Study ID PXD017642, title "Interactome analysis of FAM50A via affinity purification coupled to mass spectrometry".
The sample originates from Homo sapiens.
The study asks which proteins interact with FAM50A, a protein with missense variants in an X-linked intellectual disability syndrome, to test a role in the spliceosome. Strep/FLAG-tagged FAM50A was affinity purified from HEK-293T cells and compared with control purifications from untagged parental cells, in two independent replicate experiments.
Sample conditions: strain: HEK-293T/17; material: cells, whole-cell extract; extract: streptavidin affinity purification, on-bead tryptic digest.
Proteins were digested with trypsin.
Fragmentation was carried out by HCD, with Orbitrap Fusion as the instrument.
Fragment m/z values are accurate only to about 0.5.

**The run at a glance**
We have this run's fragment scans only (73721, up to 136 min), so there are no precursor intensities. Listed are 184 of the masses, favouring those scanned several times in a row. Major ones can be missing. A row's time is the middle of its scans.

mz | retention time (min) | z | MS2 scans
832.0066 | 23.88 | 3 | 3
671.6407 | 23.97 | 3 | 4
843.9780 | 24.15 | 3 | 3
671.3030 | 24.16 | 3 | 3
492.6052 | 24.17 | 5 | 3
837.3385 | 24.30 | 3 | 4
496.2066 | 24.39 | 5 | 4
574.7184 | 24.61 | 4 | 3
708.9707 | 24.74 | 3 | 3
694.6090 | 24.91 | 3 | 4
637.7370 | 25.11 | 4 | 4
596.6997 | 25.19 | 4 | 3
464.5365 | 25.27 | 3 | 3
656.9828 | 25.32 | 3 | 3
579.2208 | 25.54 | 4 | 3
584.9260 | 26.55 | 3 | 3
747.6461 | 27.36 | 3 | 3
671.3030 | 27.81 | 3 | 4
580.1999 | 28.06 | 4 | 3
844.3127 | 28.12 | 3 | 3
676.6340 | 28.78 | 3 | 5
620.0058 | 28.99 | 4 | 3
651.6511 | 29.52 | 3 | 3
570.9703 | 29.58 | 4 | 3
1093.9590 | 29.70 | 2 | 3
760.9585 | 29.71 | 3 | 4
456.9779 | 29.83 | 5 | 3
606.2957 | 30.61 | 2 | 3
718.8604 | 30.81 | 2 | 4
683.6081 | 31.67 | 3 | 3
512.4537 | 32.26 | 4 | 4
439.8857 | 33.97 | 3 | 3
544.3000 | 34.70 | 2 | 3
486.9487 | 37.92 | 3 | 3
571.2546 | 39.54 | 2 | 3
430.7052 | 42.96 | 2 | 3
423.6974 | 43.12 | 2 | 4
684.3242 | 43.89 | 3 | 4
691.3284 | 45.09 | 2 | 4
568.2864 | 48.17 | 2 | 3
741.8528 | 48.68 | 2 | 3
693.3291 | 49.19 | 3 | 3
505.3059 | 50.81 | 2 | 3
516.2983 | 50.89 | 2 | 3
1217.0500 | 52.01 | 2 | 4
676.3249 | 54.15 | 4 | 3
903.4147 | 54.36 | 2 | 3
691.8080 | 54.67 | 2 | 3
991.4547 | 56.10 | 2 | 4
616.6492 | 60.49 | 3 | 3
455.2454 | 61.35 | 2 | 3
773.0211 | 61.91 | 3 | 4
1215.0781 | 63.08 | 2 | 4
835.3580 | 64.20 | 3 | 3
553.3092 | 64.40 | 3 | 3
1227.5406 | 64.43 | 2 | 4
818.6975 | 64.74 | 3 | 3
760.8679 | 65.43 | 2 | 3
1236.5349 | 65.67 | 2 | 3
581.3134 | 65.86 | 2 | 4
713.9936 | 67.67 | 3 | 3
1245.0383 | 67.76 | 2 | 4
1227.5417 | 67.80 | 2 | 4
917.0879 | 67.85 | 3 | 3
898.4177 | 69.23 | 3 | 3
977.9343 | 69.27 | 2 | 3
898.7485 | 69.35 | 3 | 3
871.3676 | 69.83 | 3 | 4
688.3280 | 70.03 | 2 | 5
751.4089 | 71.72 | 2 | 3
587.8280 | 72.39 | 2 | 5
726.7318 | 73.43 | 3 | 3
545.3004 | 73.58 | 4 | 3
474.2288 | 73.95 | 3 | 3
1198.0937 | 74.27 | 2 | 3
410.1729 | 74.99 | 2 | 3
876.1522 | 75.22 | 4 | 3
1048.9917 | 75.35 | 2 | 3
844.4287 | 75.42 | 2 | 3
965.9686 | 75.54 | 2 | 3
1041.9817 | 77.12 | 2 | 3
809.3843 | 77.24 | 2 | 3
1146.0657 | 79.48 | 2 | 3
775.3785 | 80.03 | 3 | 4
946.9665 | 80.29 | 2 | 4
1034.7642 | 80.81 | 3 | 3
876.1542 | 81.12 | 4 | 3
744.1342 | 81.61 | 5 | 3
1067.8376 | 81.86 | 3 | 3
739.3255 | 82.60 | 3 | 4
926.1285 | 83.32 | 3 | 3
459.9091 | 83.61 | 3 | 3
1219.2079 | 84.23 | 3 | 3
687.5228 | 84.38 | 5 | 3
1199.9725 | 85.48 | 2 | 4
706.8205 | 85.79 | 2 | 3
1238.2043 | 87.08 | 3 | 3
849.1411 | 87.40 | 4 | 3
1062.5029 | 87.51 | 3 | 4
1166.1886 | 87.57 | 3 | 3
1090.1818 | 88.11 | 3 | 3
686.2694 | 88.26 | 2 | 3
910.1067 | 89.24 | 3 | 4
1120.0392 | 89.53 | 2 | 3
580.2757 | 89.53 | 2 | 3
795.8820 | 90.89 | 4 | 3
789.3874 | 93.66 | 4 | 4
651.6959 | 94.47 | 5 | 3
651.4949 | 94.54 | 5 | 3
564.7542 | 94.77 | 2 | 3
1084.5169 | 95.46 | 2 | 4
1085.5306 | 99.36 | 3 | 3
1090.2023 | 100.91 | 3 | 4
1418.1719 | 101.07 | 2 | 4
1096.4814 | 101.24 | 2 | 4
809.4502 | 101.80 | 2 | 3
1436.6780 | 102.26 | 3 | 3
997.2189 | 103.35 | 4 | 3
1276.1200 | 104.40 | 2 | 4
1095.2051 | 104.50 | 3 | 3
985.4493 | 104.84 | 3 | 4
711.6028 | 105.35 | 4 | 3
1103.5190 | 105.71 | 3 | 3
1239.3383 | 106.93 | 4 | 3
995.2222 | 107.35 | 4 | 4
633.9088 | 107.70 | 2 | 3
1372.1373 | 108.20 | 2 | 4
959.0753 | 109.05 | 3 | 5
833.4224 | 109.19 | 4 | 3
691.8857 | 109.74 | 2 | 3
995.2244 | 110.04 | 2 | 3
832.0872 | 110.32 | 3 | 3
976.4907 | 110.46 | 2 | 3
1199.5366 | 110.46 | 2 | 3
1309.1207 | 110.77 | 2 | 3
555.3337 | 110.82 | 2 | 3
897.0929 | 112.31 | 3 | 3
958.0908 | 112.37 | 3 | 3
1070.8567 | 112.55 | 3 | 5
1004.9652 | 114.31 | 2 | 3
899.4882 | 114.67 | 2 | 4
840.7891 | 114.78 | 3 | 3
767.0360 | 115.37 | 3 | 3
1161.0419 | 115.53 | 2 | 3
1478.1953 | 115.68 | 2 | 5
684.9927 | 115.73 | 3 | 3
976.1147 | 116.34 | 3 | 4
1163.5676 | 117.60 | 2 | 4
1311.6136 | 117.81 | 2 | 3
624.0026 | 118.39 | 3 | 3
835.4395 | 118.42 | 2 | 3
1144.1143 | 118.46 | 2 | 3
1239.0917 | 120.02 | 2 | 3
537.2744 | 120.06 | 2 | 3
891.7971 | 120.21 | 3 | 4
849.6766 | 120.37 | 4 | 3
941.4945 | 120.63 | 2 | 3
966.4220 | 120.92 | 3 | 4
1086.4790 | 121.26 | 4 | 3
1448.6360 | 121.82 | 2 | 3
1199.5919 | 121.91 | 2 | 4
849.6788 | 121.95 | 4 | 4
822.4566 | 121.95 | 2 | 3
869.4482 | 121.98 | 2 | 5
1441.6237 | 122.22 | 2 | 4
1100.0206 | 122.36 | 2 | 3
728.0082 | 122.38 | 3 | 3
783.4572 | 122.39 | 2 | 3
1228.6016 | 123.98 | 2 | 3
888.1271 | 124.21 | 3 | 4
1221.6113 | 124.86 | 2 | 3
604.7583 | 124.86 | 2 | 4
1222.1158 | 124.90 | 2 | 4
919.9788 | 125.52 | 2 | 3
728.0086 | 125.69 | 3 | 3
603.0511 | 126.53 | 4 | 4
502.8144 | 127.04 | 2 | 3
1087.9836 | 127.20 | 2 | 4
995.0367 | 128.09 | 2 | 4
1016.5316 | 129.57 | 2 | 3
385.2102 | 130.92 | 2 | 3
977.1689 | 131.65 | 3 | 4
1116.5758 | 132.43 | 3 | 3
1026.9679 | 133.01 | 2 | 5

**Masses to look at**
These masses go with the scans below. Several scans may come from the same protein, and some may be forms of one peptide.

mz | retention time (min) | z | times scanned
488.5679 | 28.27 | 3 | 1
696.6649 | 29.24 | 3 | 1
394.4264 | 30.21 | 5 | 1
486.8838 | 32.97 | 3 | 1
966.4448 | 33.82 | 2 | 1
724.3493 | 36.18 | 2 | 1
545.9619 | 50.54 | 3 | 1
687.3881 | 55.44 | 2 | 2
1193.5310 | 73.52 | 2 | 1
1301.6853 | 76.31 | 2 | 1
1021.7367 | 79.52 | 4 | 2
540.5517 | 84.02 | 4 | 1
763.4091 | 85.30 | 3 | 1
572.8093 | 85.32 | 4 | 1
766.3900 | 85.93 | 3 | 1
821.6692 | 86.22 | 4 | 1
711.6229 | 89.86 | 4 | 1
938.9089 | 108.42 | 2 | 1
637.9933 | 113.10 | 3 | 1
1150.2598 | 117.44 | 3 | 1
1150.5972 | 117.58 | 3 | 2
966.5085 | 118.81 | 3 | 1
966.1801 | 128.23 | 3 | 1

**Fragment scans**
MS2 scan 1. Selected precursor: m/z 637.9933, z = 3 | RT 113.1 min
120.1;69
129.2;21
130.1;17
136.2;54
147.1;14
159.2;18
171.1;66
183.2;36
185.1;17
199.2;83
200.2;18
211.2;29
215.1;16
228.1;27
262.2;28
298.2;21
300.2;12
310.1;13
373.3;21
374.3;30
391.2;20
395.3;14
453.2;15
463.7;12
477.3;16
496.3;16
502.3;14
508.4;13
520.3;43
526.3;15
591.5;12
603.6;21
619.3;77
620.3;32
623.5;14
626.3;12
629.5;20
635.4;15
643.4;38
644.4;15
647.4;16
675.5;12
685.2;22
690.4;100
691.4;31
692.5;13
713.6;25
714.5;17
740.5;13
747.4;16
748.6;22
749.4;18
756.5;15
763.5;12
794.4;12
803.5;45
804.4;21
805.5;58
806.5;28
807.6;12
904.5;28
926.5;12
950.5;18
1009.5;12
Proposed sequence: VVVPIYCTSFLAVEEDK (confidence 90%)
Marked peaks: 120.1: immonium F, 136.2: immonium Y, 147.1: y_1, 171.1: a_2, 199.2: b_2, 262.2: y_2, 298.2: b_3, 391.2: y_3, 395.3: b_4, 502.3: y_4-H2O, 508.4: b_5, 520.3: y_4, 619.3: y_5, 620.3: y_5 iso1, 647.4: b_12²⁺, 690.4: y_6, 691.4: y_6 iso1, 803.5: y_7, 804.4: y_7 iso1, 950.5: y_8

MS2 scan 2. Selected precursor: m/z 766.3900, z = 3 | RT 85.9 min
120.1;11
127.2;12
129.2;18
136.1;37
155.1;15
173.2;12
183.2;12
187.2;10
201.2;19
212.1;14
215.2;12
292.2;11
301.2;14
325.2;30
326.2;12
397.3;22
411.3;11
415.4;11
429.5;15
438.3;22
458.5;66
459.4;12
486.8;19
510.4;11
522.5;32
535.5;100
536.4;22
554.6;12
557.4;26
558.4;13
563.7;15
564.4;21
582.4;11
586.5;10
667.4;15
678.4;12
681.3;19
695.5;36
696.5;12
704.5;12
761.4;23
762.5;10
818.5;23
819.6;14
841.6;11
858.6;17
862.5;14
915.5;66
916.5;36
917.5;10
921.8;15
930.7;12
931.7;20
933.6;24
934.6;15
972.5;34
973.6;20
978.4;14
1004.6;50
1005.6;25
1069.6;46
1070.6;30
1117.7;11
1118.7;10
Proposed sequence: NPIISGLYQGAGGPGPGGFGAQGPK (confidence 99%)
Marked peaks: 120.1: immonium F, 129.2: y_1-H2O, 136.1: immonium Y, 212.1: b_2, 215.2: y_4²⁺, 301.2: y_3, 325.2: b_3, 411.3: y_4-H2O, 438.3: b_4, 458.5: y_10²⁺, 486.8: y_11²⁺, 522.5: b_10²⁺, 535.5: y_12²⁺, 557.4: y_6, 558.4: y_6 iso1, 582.4: b_6, 586.5: b_12²⁺, 695.5: b_7, 696.5: b_7 iso1, 704.5: y_7, 761.4: y_8, 762.5: y_8 iso1, 818.5: y_9, 819.6: y_9 iso1, 858.6: b_8 or y_19²⁺, 915.5: y_10, 916.5: y_10 iso1, 930.7: y_21²⁺, 972.5: y_11, 973.6: y_11 iso1, 1069.6: y_12, 1070.6: y_12 iso1

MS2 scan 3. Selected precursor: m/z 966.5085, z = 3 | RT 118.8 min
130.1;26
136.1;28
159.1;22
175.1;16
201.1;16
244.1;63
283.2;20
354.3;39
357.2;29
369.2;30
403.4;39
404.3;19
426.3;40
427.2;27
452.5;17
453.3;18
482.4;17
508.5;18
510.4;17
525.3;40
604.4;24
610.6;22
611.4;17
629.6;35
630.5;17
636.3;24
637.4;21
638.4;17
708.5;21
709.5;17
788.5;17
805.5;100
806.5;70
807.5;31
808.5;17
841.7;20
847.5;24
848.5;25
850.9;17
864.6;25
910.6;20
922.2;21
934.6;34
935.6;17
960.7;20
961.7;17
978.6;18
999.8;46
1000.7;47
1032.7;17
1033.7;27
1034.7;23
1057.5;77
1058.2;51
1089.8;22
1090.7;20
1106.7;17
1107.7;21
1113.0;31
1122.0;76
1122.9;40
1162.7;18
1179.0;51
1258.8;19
Proposed sequence: DQLSVLEN[Deamidated]GVDIVVGTPGRLDDLVSTGK (confidence 35%)
Marked peaks: 130.1: y_1-NH3, 244.1: b_2, 357.2: b_3, 426.3: b_4-H2O, 525.3: b_5-H2O, 604.4: y_6, 629.6: y_12²⁺, 708.5: y_14²⁺, 960.7: precursor-H2O³⁺, 999.8: y_20²⁺, 1032.7: b_20²⁺, 1057.5: y_21²⁺, 1122.0: y_22²⁺

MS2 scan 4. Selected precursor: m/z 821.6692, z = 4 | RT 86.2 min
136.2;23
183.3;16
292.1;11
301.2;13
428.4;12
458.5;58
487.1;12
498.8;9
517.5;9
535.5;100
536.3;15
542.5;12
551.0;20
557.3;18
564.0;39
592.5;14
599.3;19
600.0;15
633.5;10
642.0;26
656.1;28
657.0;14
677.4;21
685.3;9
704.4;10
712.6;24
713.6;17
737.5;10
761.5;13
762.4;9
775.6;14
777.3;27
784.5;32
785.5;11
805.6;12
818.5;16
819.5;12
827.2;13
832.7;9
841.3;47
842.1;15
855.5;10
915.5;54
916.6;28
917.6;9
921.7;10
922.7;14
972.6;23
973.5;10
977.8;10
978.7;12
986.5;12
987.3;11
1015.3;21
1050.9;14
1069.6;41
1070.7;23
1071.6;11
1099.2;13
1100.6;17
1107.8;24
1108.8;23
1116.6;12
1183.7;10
Proposed sequence: RKELEQVCNPIISGLYQGAGGPGPGGFGAQGPK selected as M+1 (confidence 40%); or RKELEQVCNPIISGLYQ[+0.9840]GAGGPGPGGFGAQGPK (confidence 35%)
Marked peaks (top candidate): 136.2: immonium Y, 301.2: y_3, 458.5: y_10²⁺, 535.5: y_12²⁺, 551.0: b_9²⁺, 557.3: y_6, 564.0: y_13²⁺, 592.5: y_14²⁺, 656.1: b_11²⁺, 704.4: y_7, 712.6: b_12²⁺, 761.5: y_8, 784.5: b_6, 785.5: b_6 iso1, 818.5: y_9, 841.3: b_15²⁺, 855.5: a_7, 915.5: y_10, 916.6: y_10 iso1, 922.7: b_16²⁺, 972.6: y_11, 973.5: y_11 iso1, 986.5: b_8 or b_17²⁺, 1015.3: b_18²⁺, 1050.9: b_19²⁺, 1069.6: y_12, 1070.7: y_12 iso1, 1100.6: b_9, 1107.8: b_21²⁺, 1183.7: y_14

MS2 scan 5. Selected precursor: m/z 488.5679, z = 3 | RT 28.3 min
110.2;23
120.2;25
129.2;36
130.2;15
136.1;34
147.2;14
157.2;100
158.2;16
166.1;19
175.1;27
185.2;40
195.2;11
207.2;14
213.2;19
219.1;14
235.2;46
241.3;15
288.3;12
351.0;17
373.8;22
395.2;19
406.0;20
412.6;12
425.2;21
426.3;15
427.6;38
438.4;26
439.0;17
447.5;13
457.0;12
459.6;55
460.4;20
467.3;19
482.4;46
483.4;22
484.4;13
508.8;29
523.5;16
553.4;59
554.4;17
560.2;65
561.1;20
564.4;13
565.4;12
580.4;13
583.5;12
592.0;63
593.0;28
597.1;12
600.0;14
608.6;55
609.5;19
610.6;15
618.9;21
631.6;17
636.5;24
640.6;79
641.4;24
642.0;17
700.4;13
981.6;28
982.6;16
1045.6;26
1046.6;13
Proposed sequence: SPPHCELM[+15.9949]AGHLR (confidence 90%)
Marked peaks: 110.2: immonium H, 157.2: a_2 or y_1-H2O, 175.1: y_1, 185.2: b_2, 213.2: y_3²⁺, 288.3: y_2, 351.0: y_6²⁺, 373.8: b_7-H2O²⁺, 395.2: y_10³⁺, 425.2: y_3, 427.6: y_11³⁺, 447.5: b_8-H2O²⁺, 459.6: y_12³⁺, 482.4: y_4, 523.5: y_9²⁺, 553.4: y_5, 554.4: y_5 iso1, 592.0: y_10²⁺, 636.5: b_12-H2O²⁺, 640.6: y_11²⁺, 700.4: y_6, 1045.6: y_9, 1046.6: y_9 iso1

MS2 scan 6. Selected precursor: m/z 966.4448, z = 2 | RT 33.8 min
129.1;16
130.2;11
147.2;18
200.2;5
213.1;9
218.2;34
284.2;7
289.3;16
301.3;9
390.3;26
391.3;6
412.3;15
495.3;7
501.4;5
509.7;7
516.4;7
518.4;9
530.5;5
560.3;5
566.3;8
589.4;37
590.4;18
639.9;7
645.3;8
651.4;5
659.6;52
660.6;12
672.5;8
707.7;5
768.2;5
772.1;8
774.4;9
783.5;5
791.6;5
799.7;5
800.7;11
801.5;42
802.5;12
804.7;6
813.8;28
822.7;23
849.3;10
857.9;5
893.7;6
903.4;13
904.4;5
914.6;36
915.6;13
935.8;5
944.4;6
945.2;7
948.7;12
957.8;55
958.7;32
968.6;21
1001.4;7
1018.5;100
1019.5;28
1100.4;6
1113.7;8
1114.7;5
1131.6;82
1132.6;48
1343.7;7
Proposed sequence: RTEEEEEDLPDAQTAAK (confidence 99%)
Marked peaks: 129.1: a_1 or y_1-H2O, 147.2: y_1, 200.2: y_2-H2O, 218.2: y_2, 289.3: y_3, 390.3: y_4, 391.3: y_4 iso1, 501.4: y_5-NH3, 509.7: b_8²⁺, 516.4: b_4, 518.4: y_5, 566.3: b_9²⁺, 589.4: y_6, 590.4: y_6 iso1, 645.3: b_5, 672.5: b_11²⁺, 774.4: b_6, 783.5: y_8-H2O, 801.5: y_8, 802.5: y_8 iso1, 822.7: b_14²⁺, 903.4: b_7, 904.4: b_7 iso1, 914.6: y_9, 915.6: y_9 iso1, 957.8: precursor-H2O²⁺, 1001.4: b_8-NH3, 1018.5: b_8, 1019.5: b_8 iso1, 1113.7: b_9-H2O, 1114.7: b_9-H2O iso1, 1131.6: b_9, 1132.6: b_9 iso1, 1343.7: b_11

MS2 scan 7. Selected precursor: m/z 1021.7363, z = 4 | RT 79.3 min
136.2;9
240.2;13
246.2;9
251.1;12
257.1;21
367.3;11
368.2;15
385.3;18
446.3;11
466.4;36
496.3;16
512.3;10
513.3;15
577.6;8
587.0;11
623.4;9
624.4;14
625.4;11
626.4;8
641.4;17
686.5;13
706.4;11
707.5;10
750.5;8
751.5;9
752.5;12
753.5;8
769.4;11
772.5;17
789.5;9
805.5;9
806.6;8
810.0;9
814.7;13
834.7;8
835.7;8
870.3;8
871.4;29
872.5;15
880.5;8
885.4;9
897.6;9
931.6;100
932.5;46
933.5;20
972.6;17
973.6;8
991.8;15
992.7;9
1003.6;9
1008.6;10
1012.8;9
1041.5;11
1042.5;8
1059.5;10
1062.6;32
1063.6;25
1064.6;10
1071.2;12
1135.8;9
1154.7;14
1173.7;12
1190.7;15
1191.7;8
Proposed sequence: TQHEEFVTSLAQQQQQQQQQQQQLQMPQMEAEVK selected as M+1 (confidence 45%); or TQHEEFVTSLAQQQ[Deamidated]QQQQQQQQQLQMPQMEAEVK (confidence 5%)
Marked peaks (top candidate): 246.2: y_2, 367.3: b_3, 446.3: y_4, 466.4: y_8²⁺, 496.3: b_4, 587.0: b_10²⁺, 686.5: b_12²⁺, 706.4: y_6, 750.5: b_13²⁺, 772.5: b_6, 814.7: b_14²⁺, 871.4: b_7, 872.5: b_7 iso1, 931.6: y_8, 932.5: y_8 iso1, 972.6: b_8 or y_16²⁺, 1041.5: b_9-H2O, 1059.5: b_9, 1062.6: y_9, 1063.6: y_9 iso1, 1154.7: b_10-H2O, 1173.7: y_10-NH3, 1190.7: y_10, 1191.7: y_10 iso1

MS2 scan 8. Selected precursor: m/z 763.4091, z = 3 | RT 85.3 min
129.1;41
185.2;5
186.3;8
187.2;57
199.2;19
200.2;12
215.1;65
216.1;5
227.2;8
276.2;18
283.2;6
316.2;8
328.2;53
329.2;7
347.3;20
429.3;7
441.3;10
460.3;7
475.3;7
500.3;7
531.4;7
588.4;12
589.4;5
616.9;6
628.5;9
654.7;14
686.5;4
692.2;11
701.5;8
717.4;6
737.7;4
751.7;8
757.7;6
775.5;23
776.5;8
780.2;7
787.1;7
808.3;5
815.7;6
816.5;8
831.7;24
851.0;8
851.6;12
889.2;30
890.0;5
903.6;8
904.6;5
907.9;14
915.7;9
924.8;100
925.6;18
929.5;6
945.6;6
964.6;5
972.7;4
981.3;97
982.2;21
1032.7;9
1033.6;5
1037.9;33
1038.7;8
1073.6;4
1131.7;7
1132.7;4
Proposed sequence: DVIIADCGKIEVEKPFAIAKE (confidence 90%)
Marked peaks: 187.2: a_2, 215.1: b_2, 276.2: y_2, 328.2: b_3, 347.3: y_3, 441.3: b_4, 460.3: y_4, 531.4: y_5, 654.7: y_18³⁺, 692.2: y_19³⁺, 751.7: y_13²⁺, 775.5: y_7, 776.5: y_7 iso1, 780.2: y_14²⁺, 831.7: y_15²⁺, 889.2: y_16²⁺, 903.6: y_8, 904.6: y_8 iso1, 924.8: y_17²⁺, 981.3: y_18²⁺, 1032.7: y_9, 1033.6: y_9 iso1, 1037.9: y_19²⁺, 1131.7: y_10, 1132.7: y_10 iso1

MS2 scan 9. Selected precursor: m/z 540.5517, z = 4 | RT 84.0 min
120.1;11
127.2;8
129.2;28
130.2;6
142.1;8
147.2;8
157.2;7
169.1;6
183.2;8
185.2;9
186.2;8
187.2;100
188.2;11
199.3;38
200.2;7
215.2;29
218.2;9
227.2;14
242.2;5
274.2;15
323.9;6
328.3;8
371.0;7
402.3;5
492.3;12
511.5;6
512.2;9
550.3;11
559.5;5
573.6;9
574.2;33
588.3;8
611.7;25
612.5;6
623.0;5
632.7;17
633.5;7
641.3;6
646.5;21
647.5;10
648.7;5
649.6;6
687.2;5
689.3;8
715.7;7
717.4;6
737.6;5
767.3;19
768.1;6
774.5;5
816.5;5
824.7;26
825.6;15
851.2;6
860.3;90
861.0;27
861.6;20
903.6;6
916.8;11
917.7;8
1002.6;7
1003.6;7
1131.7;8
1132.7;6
Compared with scan 8, the neutral mass is about 129.03 Da lighter. Shared peaks include that scan's b_2 and b_3. Moved by the same mass: that scan's y_2 to 147.2 (y_1 here), y_3 to 218.2 (y_2 here), y_5 to 402.3 (y_4 here), y_7 to 646.5 (y_6 here), y_8 to 774.5 (y_7 here).
Proposed sequence: DVIIADCGKIEVEKPFAIAK (confidence 90%)
Marked peaks: 120.1: immonium F, 129.2: y_1-H2O, 147.2: y_1, 187.2: a_2, 215.2: b_2, 218.2: y_2, 323.9: y_6²⁺, 328.3: b_3, 402.3: y_4, 550.3: y_15³⁺, 611.7: y_17³⁺, 623.0: y_11²⁺, 646.5: y_6, 647.5: y_6 iso1, 687.2: y_12²⁺, 715.7: y_13²⁺, 767.3: y_14²⁺, 774.5: y_7, 824.7: y_15²⁺, 860.3: y_16²⁺, 903.6: y_8, 916.8: y_17²⁺, 1002.6: y_9, 1131.7: y_10, 1132.7: y_10 iso1

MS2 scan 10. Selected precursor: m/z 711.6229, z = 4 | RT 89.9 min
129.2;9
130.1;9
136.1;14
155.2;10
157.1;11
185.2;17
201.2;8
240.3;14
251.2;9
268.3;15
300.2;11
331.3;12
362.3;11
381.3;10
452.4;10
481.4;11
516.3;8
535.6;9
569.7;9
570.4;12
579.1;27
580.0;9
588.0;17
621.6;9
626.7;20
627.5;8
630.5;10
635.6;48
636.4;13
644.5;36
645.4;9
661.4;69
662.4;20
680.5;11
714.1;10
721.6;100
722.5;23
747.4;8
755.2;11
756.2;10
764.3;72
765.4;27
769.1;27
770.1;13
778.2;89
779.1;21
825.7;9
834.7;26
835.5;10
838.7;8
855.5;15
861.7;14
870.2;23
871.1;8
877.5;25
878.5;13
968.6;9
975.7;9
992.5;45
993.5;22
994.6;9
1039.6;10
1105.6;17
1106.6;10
Proposed sequence: QVASHVGLHSASIPGILALDLCPSDTNK (confidence 90%)
Marked peaks: 129.2: y_1-H2O, 130.1: y_1-NH3, 331.3: y_6²⁺ or b_7-H2O²⁺, 362.3: y_3, 588.0: b_12²⁺, 644.5: b_13²⁺, 661.4: y_6, 721.6: b_15²⁺, 747.4: y_7-NH3, 764.3: y_7, 765.4: y_7 iso1, 778.2: b_16²⁺, 834.7: b_17²⁺, 870.2: b_18²⁺ or y_17-H2O²⁺, 877.5: y_8, 878.5: y_8 iso1, 992.5: y_9, 993.5: y_9 iso1, 1105.6: y_10, 1106.6: y_10 iso1

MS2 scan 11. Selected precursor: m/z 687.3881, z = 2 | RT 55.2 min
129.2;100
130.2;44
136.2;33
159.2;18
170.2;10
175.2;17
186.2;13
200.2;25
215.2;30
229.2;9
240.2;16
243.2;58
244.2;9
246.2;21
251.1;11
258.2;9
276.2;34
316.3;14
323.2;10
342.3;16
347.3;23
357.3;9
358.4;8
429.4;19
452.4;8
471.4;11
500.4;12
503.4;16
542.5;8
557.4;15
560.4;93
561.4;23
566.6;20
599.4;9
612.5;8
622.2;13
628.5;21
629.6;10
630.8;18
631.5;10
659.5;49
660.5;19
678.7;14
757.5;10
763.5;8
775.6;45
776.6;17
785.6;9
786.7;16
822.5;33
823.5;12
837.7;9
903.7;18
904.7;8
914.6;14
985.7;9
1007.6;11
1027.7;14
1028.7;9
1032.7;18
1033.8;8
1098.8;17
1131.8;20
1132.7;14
Compared with scan 8, this peptide measures about 914.44 Da lighter. The peaks in common include that scan's y_2, y_3, y_7, y_8, y_9 and y_10.
Proposed sequence: IEVEKPFAIAKE (confidence 99%)
Marked peaks: 215.2: a_2, 243.2: b_2, 258.2: y_2-H2O, 276.2: y_2, 342.3: b_3, 347.3: y_3, 452.4: y_8²⁺, 471.4: b_4, 566.6: y_10²⁺, 599.4: b_5, 678.7: precursor-H2O²⁺, 757.5: y_7-H2O, 775.6: y_7, 776.6: y_7 iso1, 903.7: y_8, 904.7: y_8 iso1, 914.6: b_8, 1027.7: b_9, 1028.7: b_9 iso1, 1032.7: y_9, 1033.8: y_9 iso1, 1098.8: b_10, 1131.8: y_10, 1132.7: y_10 iso1

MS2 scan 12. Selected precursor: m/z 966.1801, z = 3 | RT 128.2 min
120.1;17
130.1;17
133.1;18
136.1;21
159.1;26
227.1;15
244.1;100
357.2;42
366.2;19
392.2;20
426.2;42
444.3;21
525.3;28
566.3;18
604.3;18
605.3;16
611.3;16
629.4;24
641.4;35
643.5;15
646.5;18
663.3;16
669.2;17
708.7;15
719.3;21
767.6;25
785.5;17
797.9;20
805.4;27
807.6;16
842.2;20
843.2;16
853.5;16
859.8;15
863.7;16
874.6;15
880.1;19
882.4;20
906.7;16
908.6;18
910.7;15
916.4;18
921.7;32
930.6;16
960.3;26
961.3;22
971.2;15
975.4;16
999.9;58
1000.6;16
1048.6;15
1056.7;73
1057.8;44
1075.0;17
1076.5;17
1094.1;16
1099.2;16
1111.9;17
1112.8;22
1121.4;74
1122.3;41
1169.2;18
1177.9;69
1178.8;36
Proposed sequence: DQLSVLENGVDIVVGTPGRLDDLVSTGK (confidence 99%)
Marked peaks: 130.1: y_1-NH3, 227.1: b_2-NH3, 244.1: b_2, 357.2: b_3, 392.2: y_4, 426.2: b_4-H2O, 444.3: b_4, 525.3: b_5-H2O, 604.3: y_6, 629.4: y_12²⁺, 708.7: y_14²⁺, 719.3: y_7, 785.5: b_7 or y_23³⁺, 807.6: y_16²⁺, 882.4: b_8-NH3, 921.7: y_18²⁺, 960.3: precursor-H2O³⁺, 971.2: y_19²⁺, 975.4: b_19²⁺, 999.9: y_20²⁺, 1056.7: y_21²⁺, 1121.4: y_22²⁺, 1177.9: y_23²⁺

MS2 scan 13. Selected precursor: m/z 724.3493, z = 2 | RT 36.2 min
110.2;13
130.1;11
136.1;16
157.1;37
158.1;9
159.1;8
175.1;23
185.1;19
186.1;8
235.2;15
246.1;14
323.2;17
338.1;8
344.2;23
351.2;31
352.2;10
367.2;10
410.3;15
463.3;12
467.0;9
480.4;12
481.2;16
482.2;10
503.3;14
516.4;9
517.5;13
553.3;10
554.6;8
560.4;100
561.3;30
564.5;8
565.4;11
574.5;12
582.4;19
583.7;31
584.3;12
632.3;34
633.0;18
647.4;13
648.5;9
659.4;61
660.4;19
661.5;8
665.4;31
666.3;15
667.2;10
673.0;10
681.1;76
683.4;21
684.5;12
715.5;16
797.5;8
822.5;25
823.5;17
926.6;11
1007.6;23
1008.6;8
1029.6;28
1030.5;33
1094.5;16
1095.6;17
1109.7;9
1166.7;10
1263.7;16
Against scan 5, the neutral mass is about 16.00 Da lighter. The peaks in common include that scan's b_2, y_1 and y_5. Moved by the same mass, divided by the ion's charge: scan 5's y_9 to 1029.6, y_10²⁺ to 583.7, y_11²⁺ to 632.3.
Proposed sequence: SPPHCELMAGHLR (confidence 90%)
Marked peaks: 110.2: immonium H, 157.1: a_2, 175.1: y_1, 185.1: b_2, 553.3: y_5, 583.7: y_10²⁺, 632.3: y_11²⁺, 681.1: y_12²⁺, 715.5: precursor-H2O²⁺, 797.5: y_7, 926.6: y_8, 1029.6: y_9, 1166.7: y_10, 1263.7: y_11

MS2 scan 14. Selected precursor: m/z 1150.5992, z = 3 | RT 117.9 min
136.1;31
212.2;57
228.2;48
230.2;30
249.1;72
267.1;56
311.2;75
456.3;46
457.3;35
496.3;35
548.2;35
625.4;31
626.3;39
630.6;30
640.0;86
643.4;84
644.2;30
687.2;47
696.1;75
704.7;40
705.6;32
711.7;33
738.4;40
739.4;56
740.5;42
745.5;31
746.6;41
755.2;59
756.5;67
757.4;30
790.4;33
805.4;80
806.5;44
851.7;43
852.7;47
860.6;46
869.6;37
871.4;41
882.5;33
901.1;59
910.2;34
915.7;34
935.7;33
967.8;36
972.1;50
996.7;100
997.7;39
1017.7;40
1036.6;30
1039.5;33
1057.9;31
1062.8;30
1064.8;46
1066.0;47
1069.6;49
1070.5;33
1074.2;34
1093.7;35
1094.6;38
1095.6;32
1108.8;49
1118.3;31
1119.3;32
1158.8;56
Proposed sequence: unidentified

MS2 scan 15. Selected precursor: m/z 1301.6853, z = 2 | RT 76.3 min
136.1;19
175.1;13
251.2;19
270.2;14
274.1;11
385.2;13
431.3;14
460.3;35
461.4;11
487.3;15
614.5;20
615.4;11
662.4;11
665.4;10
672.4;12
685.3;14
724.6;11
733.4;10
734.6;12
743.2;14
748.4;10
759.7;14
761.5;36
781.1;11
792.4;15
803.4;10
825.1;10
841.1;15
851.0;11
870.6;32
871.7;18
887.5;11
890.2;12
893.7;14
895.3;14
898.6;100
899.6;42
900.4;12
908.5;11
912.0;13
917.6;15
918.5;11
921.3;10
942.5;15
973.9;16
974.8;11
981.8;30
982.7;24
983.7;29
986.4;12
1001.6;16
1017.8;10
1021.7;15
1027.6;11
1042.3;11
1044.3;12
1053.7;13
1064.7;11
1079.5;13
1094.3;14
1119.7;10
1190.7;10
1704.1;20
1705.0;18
Proposed sequence: KVTSVVFHPSQDLVFSASPDATIR selected as M+1 (confidence 80%)
Marked peaks: 175.1: y_1, 270.2: y_2-H2O, 460.3: y_4, 461.4: y_4 iso1, 487.3: a_5, 614.5: b_6, 672.4: y_6, 759.7: y_7, 761.5: b_7, 870.6: a_8, 898.6: b_8, 899.6: b_8 iso1, 917.6: y_9, 918.5: y_9 iso1, 921.3: y_17²⁺, 1044.3: y_19²⁺, 1064.7: y_10 or b_10-H2O, 1704.1: y_16, 1705.0: y_16 iso1

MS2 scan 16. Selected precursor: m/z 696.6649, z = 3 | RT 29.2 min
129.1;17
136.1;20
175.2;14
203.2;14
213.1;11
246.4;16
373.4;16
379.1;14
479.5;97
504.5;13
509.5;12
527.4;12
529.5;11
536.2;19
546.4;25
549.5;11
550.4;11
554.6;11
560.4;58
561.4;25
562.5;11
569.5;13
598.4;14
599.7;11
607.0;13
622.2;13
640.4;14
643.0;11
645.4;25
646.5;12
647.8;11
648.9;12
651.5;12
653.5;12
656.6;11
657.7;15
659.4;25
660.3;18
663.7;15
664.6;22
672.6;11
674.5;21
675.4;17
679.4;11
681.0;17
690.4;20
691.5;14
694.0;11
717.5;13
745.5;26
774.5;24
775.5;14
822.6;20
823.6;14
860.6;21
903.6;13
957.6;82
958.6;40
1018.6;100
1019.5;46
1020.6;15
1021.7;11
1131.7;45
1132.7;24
Relative to scan 6, this peptide measures about 156.10 Da heavier. Shared peaks include that scan's b_5, b_6, b_7, b_8, b_9, b_11²⁺ and b_14²⁺. Moved by the same mass: that scan's y_4 to 546.4 (y_5 here), y_5 to 674.5 (y_6 here), y_6 to 745.5 (y_7 here).
Proposed sequence: RTEEEEEDLPDAQTAAKR (confidence 99%)
Marked peaks: 175.2: y_1, 373.4: y_7²⁺, 479.5: y_9²⁺, 529.5: y_5-NH3, 536.2: y_10²⁺, 546.4: y_5, 645.4: b_5, 646.5: b_5 iso1, 672.6: b_11²⁺, 674.5: y_6, 745.5: y_7, 774.5: b_6, 775.5: b_6 iso1, 822.6: b_14²⁺, 860.6: y_8, 903.6: b_7, 957.6: y_9 or b_17²⁺, 1018.6: b_8, 1019.5: b_8 iso1, 1131.7: b_9, 1132.7: b_9 iso1

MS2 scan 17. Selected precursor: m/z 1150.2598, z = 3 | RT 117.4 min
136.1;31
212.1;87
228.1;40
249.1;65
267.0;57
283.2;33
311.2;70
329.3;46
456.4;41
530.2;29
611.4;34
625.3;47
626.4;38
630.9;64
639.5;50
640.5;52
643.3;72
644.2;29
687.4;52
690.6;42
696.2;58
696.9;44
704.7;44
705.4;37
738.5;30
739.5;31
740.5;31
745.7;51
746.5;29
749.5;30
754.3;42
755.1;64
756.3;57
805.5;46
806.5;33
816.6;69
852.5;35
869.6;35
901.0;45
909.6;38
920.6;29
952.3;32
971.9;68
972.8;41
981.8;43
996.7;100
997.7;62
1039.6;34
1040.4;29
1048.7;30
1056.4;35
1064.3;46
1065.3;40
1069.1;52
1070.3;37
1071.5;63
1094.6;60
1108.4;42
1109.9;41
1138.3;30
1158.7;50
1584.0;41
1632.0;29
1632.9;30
Proposed sequence: QGPPHINHDDPSLVPNVPYFDLPAGLMAPLVK (confidence 90%)
Marked peaks: 136.1: immonium Y, 228.1: y_2-H2O, 283.2: b_3, 456.4: y_4, 816.6: y_15²⁺, 909.6: b_17²⁺, 971.9: y_18²⁺, 996.7: y_10, 997.7: y_10 iso1, 1039.6: b_19²⁺, 1056.4: y_29³⁺, 1109.9: y_11, 1584.0: y_29²⁺, 1632.0: y_15, 1632.9: y_15 iso1

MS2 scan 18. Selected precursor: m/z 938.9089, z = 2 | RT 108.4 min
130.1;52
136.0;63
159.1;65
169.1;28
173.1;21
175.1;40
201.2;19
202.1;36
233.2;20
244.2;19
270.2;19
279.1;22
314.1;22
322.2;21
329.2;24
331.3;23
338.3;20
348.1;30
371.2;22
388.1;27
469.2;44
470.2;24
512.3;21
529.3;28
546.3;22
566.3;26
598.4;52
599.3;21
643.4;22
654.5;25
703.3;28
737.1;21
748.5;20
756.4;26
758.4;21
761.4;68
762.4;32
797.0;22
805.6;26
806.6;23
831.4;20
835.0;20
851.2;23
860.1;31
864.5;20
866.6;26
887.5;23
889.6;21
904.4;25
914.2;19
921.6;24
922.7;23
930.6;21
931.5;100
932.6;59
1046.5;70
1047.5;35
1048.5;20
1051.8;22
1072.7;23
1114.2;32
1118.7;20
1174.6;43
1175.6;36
Proposed sequence: NSEGWEQN[Deamidated]GLYEFFR (confidence 90%)
Marked peaks: 136.0: immonium Y, 159.1: immonium W, 175.1: y_1, 202.1: b_2, 314.1: b_3-NH3, 322.2: y_2, 331.3: b_3, 371.2: b_4-NH3, 388.1: b_4, 469.2: y_3, 546.3: a_5, 598.4: y_4, 599.3: y_4 iso1, 703.3: b_6, 761.4: y_5, 762.4: y_5 iso1, 831.4: b_7, 931.5: y_7, 932.6: y_7 iso1, 1046.5: y_8, 1047.5: y_8 iso1, 1174.6: y_9, 1175.6: y_9 iso1

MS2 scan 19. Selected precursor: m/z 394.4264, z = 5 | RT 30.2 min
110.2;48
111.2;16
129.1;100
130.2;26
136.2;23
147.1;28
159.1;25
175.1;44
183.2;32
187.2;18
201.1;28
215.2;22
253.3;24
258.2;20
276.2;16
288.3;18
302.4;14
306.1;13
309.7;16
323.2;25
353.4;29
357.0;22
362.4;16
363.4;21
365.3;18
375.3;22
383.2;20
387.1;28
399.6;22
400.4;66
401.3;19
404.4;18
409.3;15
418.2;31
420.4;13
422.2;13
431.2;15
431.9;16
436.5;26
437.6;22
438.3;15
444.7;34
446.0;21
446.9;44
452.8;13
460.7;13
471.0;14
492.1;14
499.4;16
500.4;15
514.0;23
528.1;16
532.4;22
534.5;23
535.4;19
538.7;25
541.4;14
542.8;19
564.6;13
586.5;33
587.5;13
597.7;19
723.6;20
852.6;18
Proposed sequence: IELHGKPIEVEHSVPKR (confidence 90%)
Marked peaks: 110.2: immonium H, 175.1: y_1, 215.2: a_2, 400.4: y_3, 401.3: y_3 iso1, 444.7: b_8²⁺, 499.4: y_4, 586.5: y_5, 587.5: y_5 iso1, 597.7: y_10²⁺, 723.6: y_6, 852.6: y_7

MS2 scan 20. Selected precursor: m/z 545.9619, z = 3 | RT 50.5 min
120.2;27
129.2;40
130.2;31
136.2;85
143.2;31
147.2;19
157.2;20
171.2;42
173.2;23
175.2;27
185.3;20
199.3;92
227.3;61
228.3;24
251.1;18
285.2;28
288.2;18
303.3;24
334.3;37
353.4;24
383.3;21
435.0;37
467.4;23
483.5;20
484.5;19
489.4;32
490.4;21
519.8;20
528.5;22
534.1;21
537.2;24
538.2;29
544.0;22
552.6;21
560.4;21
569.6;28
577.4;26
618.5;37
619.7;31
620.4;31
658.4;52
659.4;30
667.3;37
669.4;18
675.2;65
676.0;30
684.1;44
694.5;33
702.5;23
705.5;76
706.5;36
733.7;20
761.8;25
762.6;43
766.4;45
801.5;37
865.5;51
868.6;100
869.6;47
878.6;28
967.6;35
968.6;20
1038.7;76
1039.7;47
Proposed sequence: no confident match

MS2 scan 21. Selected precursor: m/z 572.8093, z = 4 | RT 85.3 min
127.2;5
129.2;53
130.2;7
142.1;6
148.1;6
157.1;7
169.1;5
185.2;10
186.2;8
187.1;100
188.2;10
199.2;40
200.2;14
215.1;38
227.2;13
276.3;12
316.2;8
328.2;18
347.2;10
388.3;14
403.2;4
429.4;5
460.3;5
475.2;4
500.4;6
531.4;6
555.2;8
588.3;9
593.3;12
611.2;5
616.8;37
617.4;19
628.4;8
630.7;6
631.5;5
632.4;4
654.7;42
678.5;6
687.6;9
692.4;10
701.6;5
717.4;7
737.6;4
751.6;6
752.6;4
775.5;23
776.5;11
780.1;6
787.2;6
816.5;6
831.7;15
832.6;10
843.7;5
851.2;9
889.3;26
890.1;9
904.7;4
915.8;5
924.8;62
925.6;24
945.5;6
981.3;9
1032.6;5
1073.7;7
Same neutral mass as scan 8, at another charge and at about the same time. The peaks in common include scan 8's y_13²⁺, y_14²⁺, y_15²⁺, y_16²⁺, y_17²⁺, y_18²⁺, y_18³⁺ and y_19³⁺.
Proposed sequence: DVIIADCGKIEVEKPFAIAKE (confidence 90%)
Marked peaks: 148.1: y_1, 187.1: a_2, 215.1: b_2, 276.3: y_2, 328.2: b_3, 347.2: y_3, 388.3: y_7²⁺, 460.3: y_4, 531.4: y_5, 593.3: y_16³⁺, 616.8: y_17³⁺, 654.7: y_18³⁺, 687.6: y_12²⁺, 692.4: y_19³⁺, 751.6: y_13²⁺, 775.5: y_7, 776.5: y_7 iso1, 780.1: y_14²⁺, 831.7: y_15²⁺, 889.3: y_16²⁺, 924.8: y_17²⁺, 981.3: y_18²⁺, 1032.6: y_9

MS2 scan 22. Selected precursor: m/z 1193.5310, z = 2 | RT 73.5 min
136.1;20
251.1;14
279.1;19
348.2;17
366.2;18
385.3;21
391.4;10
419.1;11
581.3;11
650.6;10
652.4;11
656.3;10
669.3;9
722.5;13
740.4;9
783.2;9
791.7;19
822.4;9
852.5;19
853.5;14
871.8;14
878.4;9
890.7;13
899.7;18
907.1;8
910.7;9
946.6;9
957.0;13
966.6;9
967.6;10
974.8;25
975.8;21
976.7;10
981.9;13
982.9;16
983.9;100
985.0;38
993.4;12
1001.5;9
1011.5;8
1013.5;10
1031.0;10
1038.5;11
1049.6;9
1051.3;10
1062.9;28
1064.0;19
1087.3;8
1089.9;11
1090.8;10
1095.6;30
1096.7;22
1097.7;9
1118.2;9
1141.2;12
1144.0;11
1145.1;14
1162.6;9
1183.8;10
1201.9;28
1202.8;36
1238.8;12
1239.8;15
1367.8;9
Proposed sequence: unidentified

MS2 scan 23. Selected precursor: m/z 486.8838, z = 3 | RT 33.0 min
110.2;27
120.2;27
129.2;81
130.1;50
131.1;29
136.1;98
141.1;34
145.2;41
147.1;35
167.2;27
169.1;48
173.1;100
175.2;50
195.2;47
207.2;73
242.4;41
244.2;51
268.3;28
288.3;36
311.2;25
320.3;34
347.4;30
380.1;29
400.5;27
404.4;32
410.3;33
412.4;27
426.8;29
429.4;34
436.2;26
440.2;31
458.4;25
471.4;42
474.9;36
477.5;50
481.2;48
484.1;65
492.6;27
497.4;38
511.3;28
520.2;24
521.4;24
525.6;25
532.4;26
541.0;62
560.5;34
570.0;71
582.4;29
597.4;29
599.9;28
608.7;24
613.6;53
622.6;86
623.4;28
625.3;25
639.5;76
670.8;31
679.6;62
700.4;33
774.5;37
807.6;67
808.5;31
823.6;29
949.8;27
Proposed sequence: GHQFSCVCLHGDR (confidence 90%)
Marked peaks: 110.2: immonium H, 120.2: immonium F, 167.2: a_2, 175.2: y_1, 195.2: b_2, 347.4: y_3, 400.5: y_7²⁺, 481.2: precursor-H2O³⁺, 484.1: y_4, 597.4: y_5, 700.4: y_6

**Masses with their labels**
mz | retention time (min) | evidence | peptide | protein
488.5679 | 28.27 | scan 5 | SPPHCELM[+15.9949]AGHLR | CHERP
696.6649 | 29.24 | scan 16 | RTEEEEEDLPDAQTAAKR | RGS10
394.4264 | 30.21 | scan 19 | IELHGKPIEVEHSVPKR | IGF2BP3
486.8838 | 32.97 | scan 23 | GHQFSCVCLHGDR | DDX1
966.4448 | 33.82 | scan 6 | RTEEEEEDLPDAQTAAK | RGS10
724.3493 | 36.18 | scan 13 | SPPHCELMAGHLR | CHERP
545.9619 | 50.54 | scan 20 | unknown | -
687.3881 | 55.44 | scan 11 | IEVEKPFAIAKE | PPIB
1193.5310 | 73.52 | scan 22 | unknown | -
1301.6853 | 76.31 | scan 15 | KVTSVVFHPSQDLVFSASPDATIR selected as M+1 (uncertain) | PRPF19, if the peptide is right
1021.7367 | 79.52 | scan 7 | TQHEEFVTSLAQQQQQQQQQQQQLQMPQMEAEVK selected as M+1 (only a guess) | CHERP, if the peptide is right
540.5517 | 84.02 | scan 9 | DVIIADCGKIEVEKPFAIAK | PPIB
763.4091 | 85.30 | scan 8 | DVIIADCGKIEVEKPFAIAKE | PPIB
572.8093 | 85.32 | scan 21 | DVIIADCGKIEVEKPFAIAKE | PPIB
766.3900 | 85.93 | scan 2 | NPIISGLYQGAGGPGPGGFGAQGPK | HSPA1A
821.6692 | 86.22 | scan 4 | RKELEQVCNPIISGLYQGAGGPGPGGFGAQGPK selected as M+1 (only a guess) | HSPA1A, if the peptide is right
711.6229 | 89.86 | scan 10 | QVASHVGLHSASIPGILALDLCPSDTNK | PRPF19
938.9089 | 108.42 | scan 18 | NSEGWEQN[Deamidated]GLYEFFR | CHERP
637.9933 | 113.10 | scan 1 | VVVPIYCTSFLAVEEDK | CHERP
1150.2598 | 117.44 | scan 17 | QGPPHINHDDPSLVPNVPYFDLPAGLMAPLVK | CHERP
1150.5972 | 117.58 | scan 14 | unknown | -
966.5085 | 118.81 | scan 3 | DQLSVLEN[Deamidated]GVDIVVGTPGRLDDLVSTGK (only a guess) | DDX1, if the peptide is right
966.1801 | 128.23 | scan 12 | DQLSVLENGVDIVVGTPGRLDDLVSTGK | DDX1

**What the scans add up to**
- Scans 1, 5, 13, 17 and 18: 4 peptides of Calcium homeostasis endoplasmic reticulum protein (CHERP, Q8IWX8). These scans cover residues 186-198, 240-256, 629-660 and 704-718 of its 916 residues. Scan 7 may belong here too.
- Scans 6 and 16: 2 peptides of Regulator of G-protein signaling 10 (RGS10, O43665). These scans cover residues 157-174 of its 181 residues.
- Scans 8, 9, 11 and 21: 3 peptides of Peptidyl-prolyl cis-trans isomerase B (PPIB, P23284). These scans cover residues 196-216 of its 216 residues.
- Scans 12 and 23: 2 peptides of ATP-dependent RNA helicase DDX1 (DDX1, Q92499). These scans cover residues 331-358 and 537-549 of its 740 residues. Scan 3 may belong here too.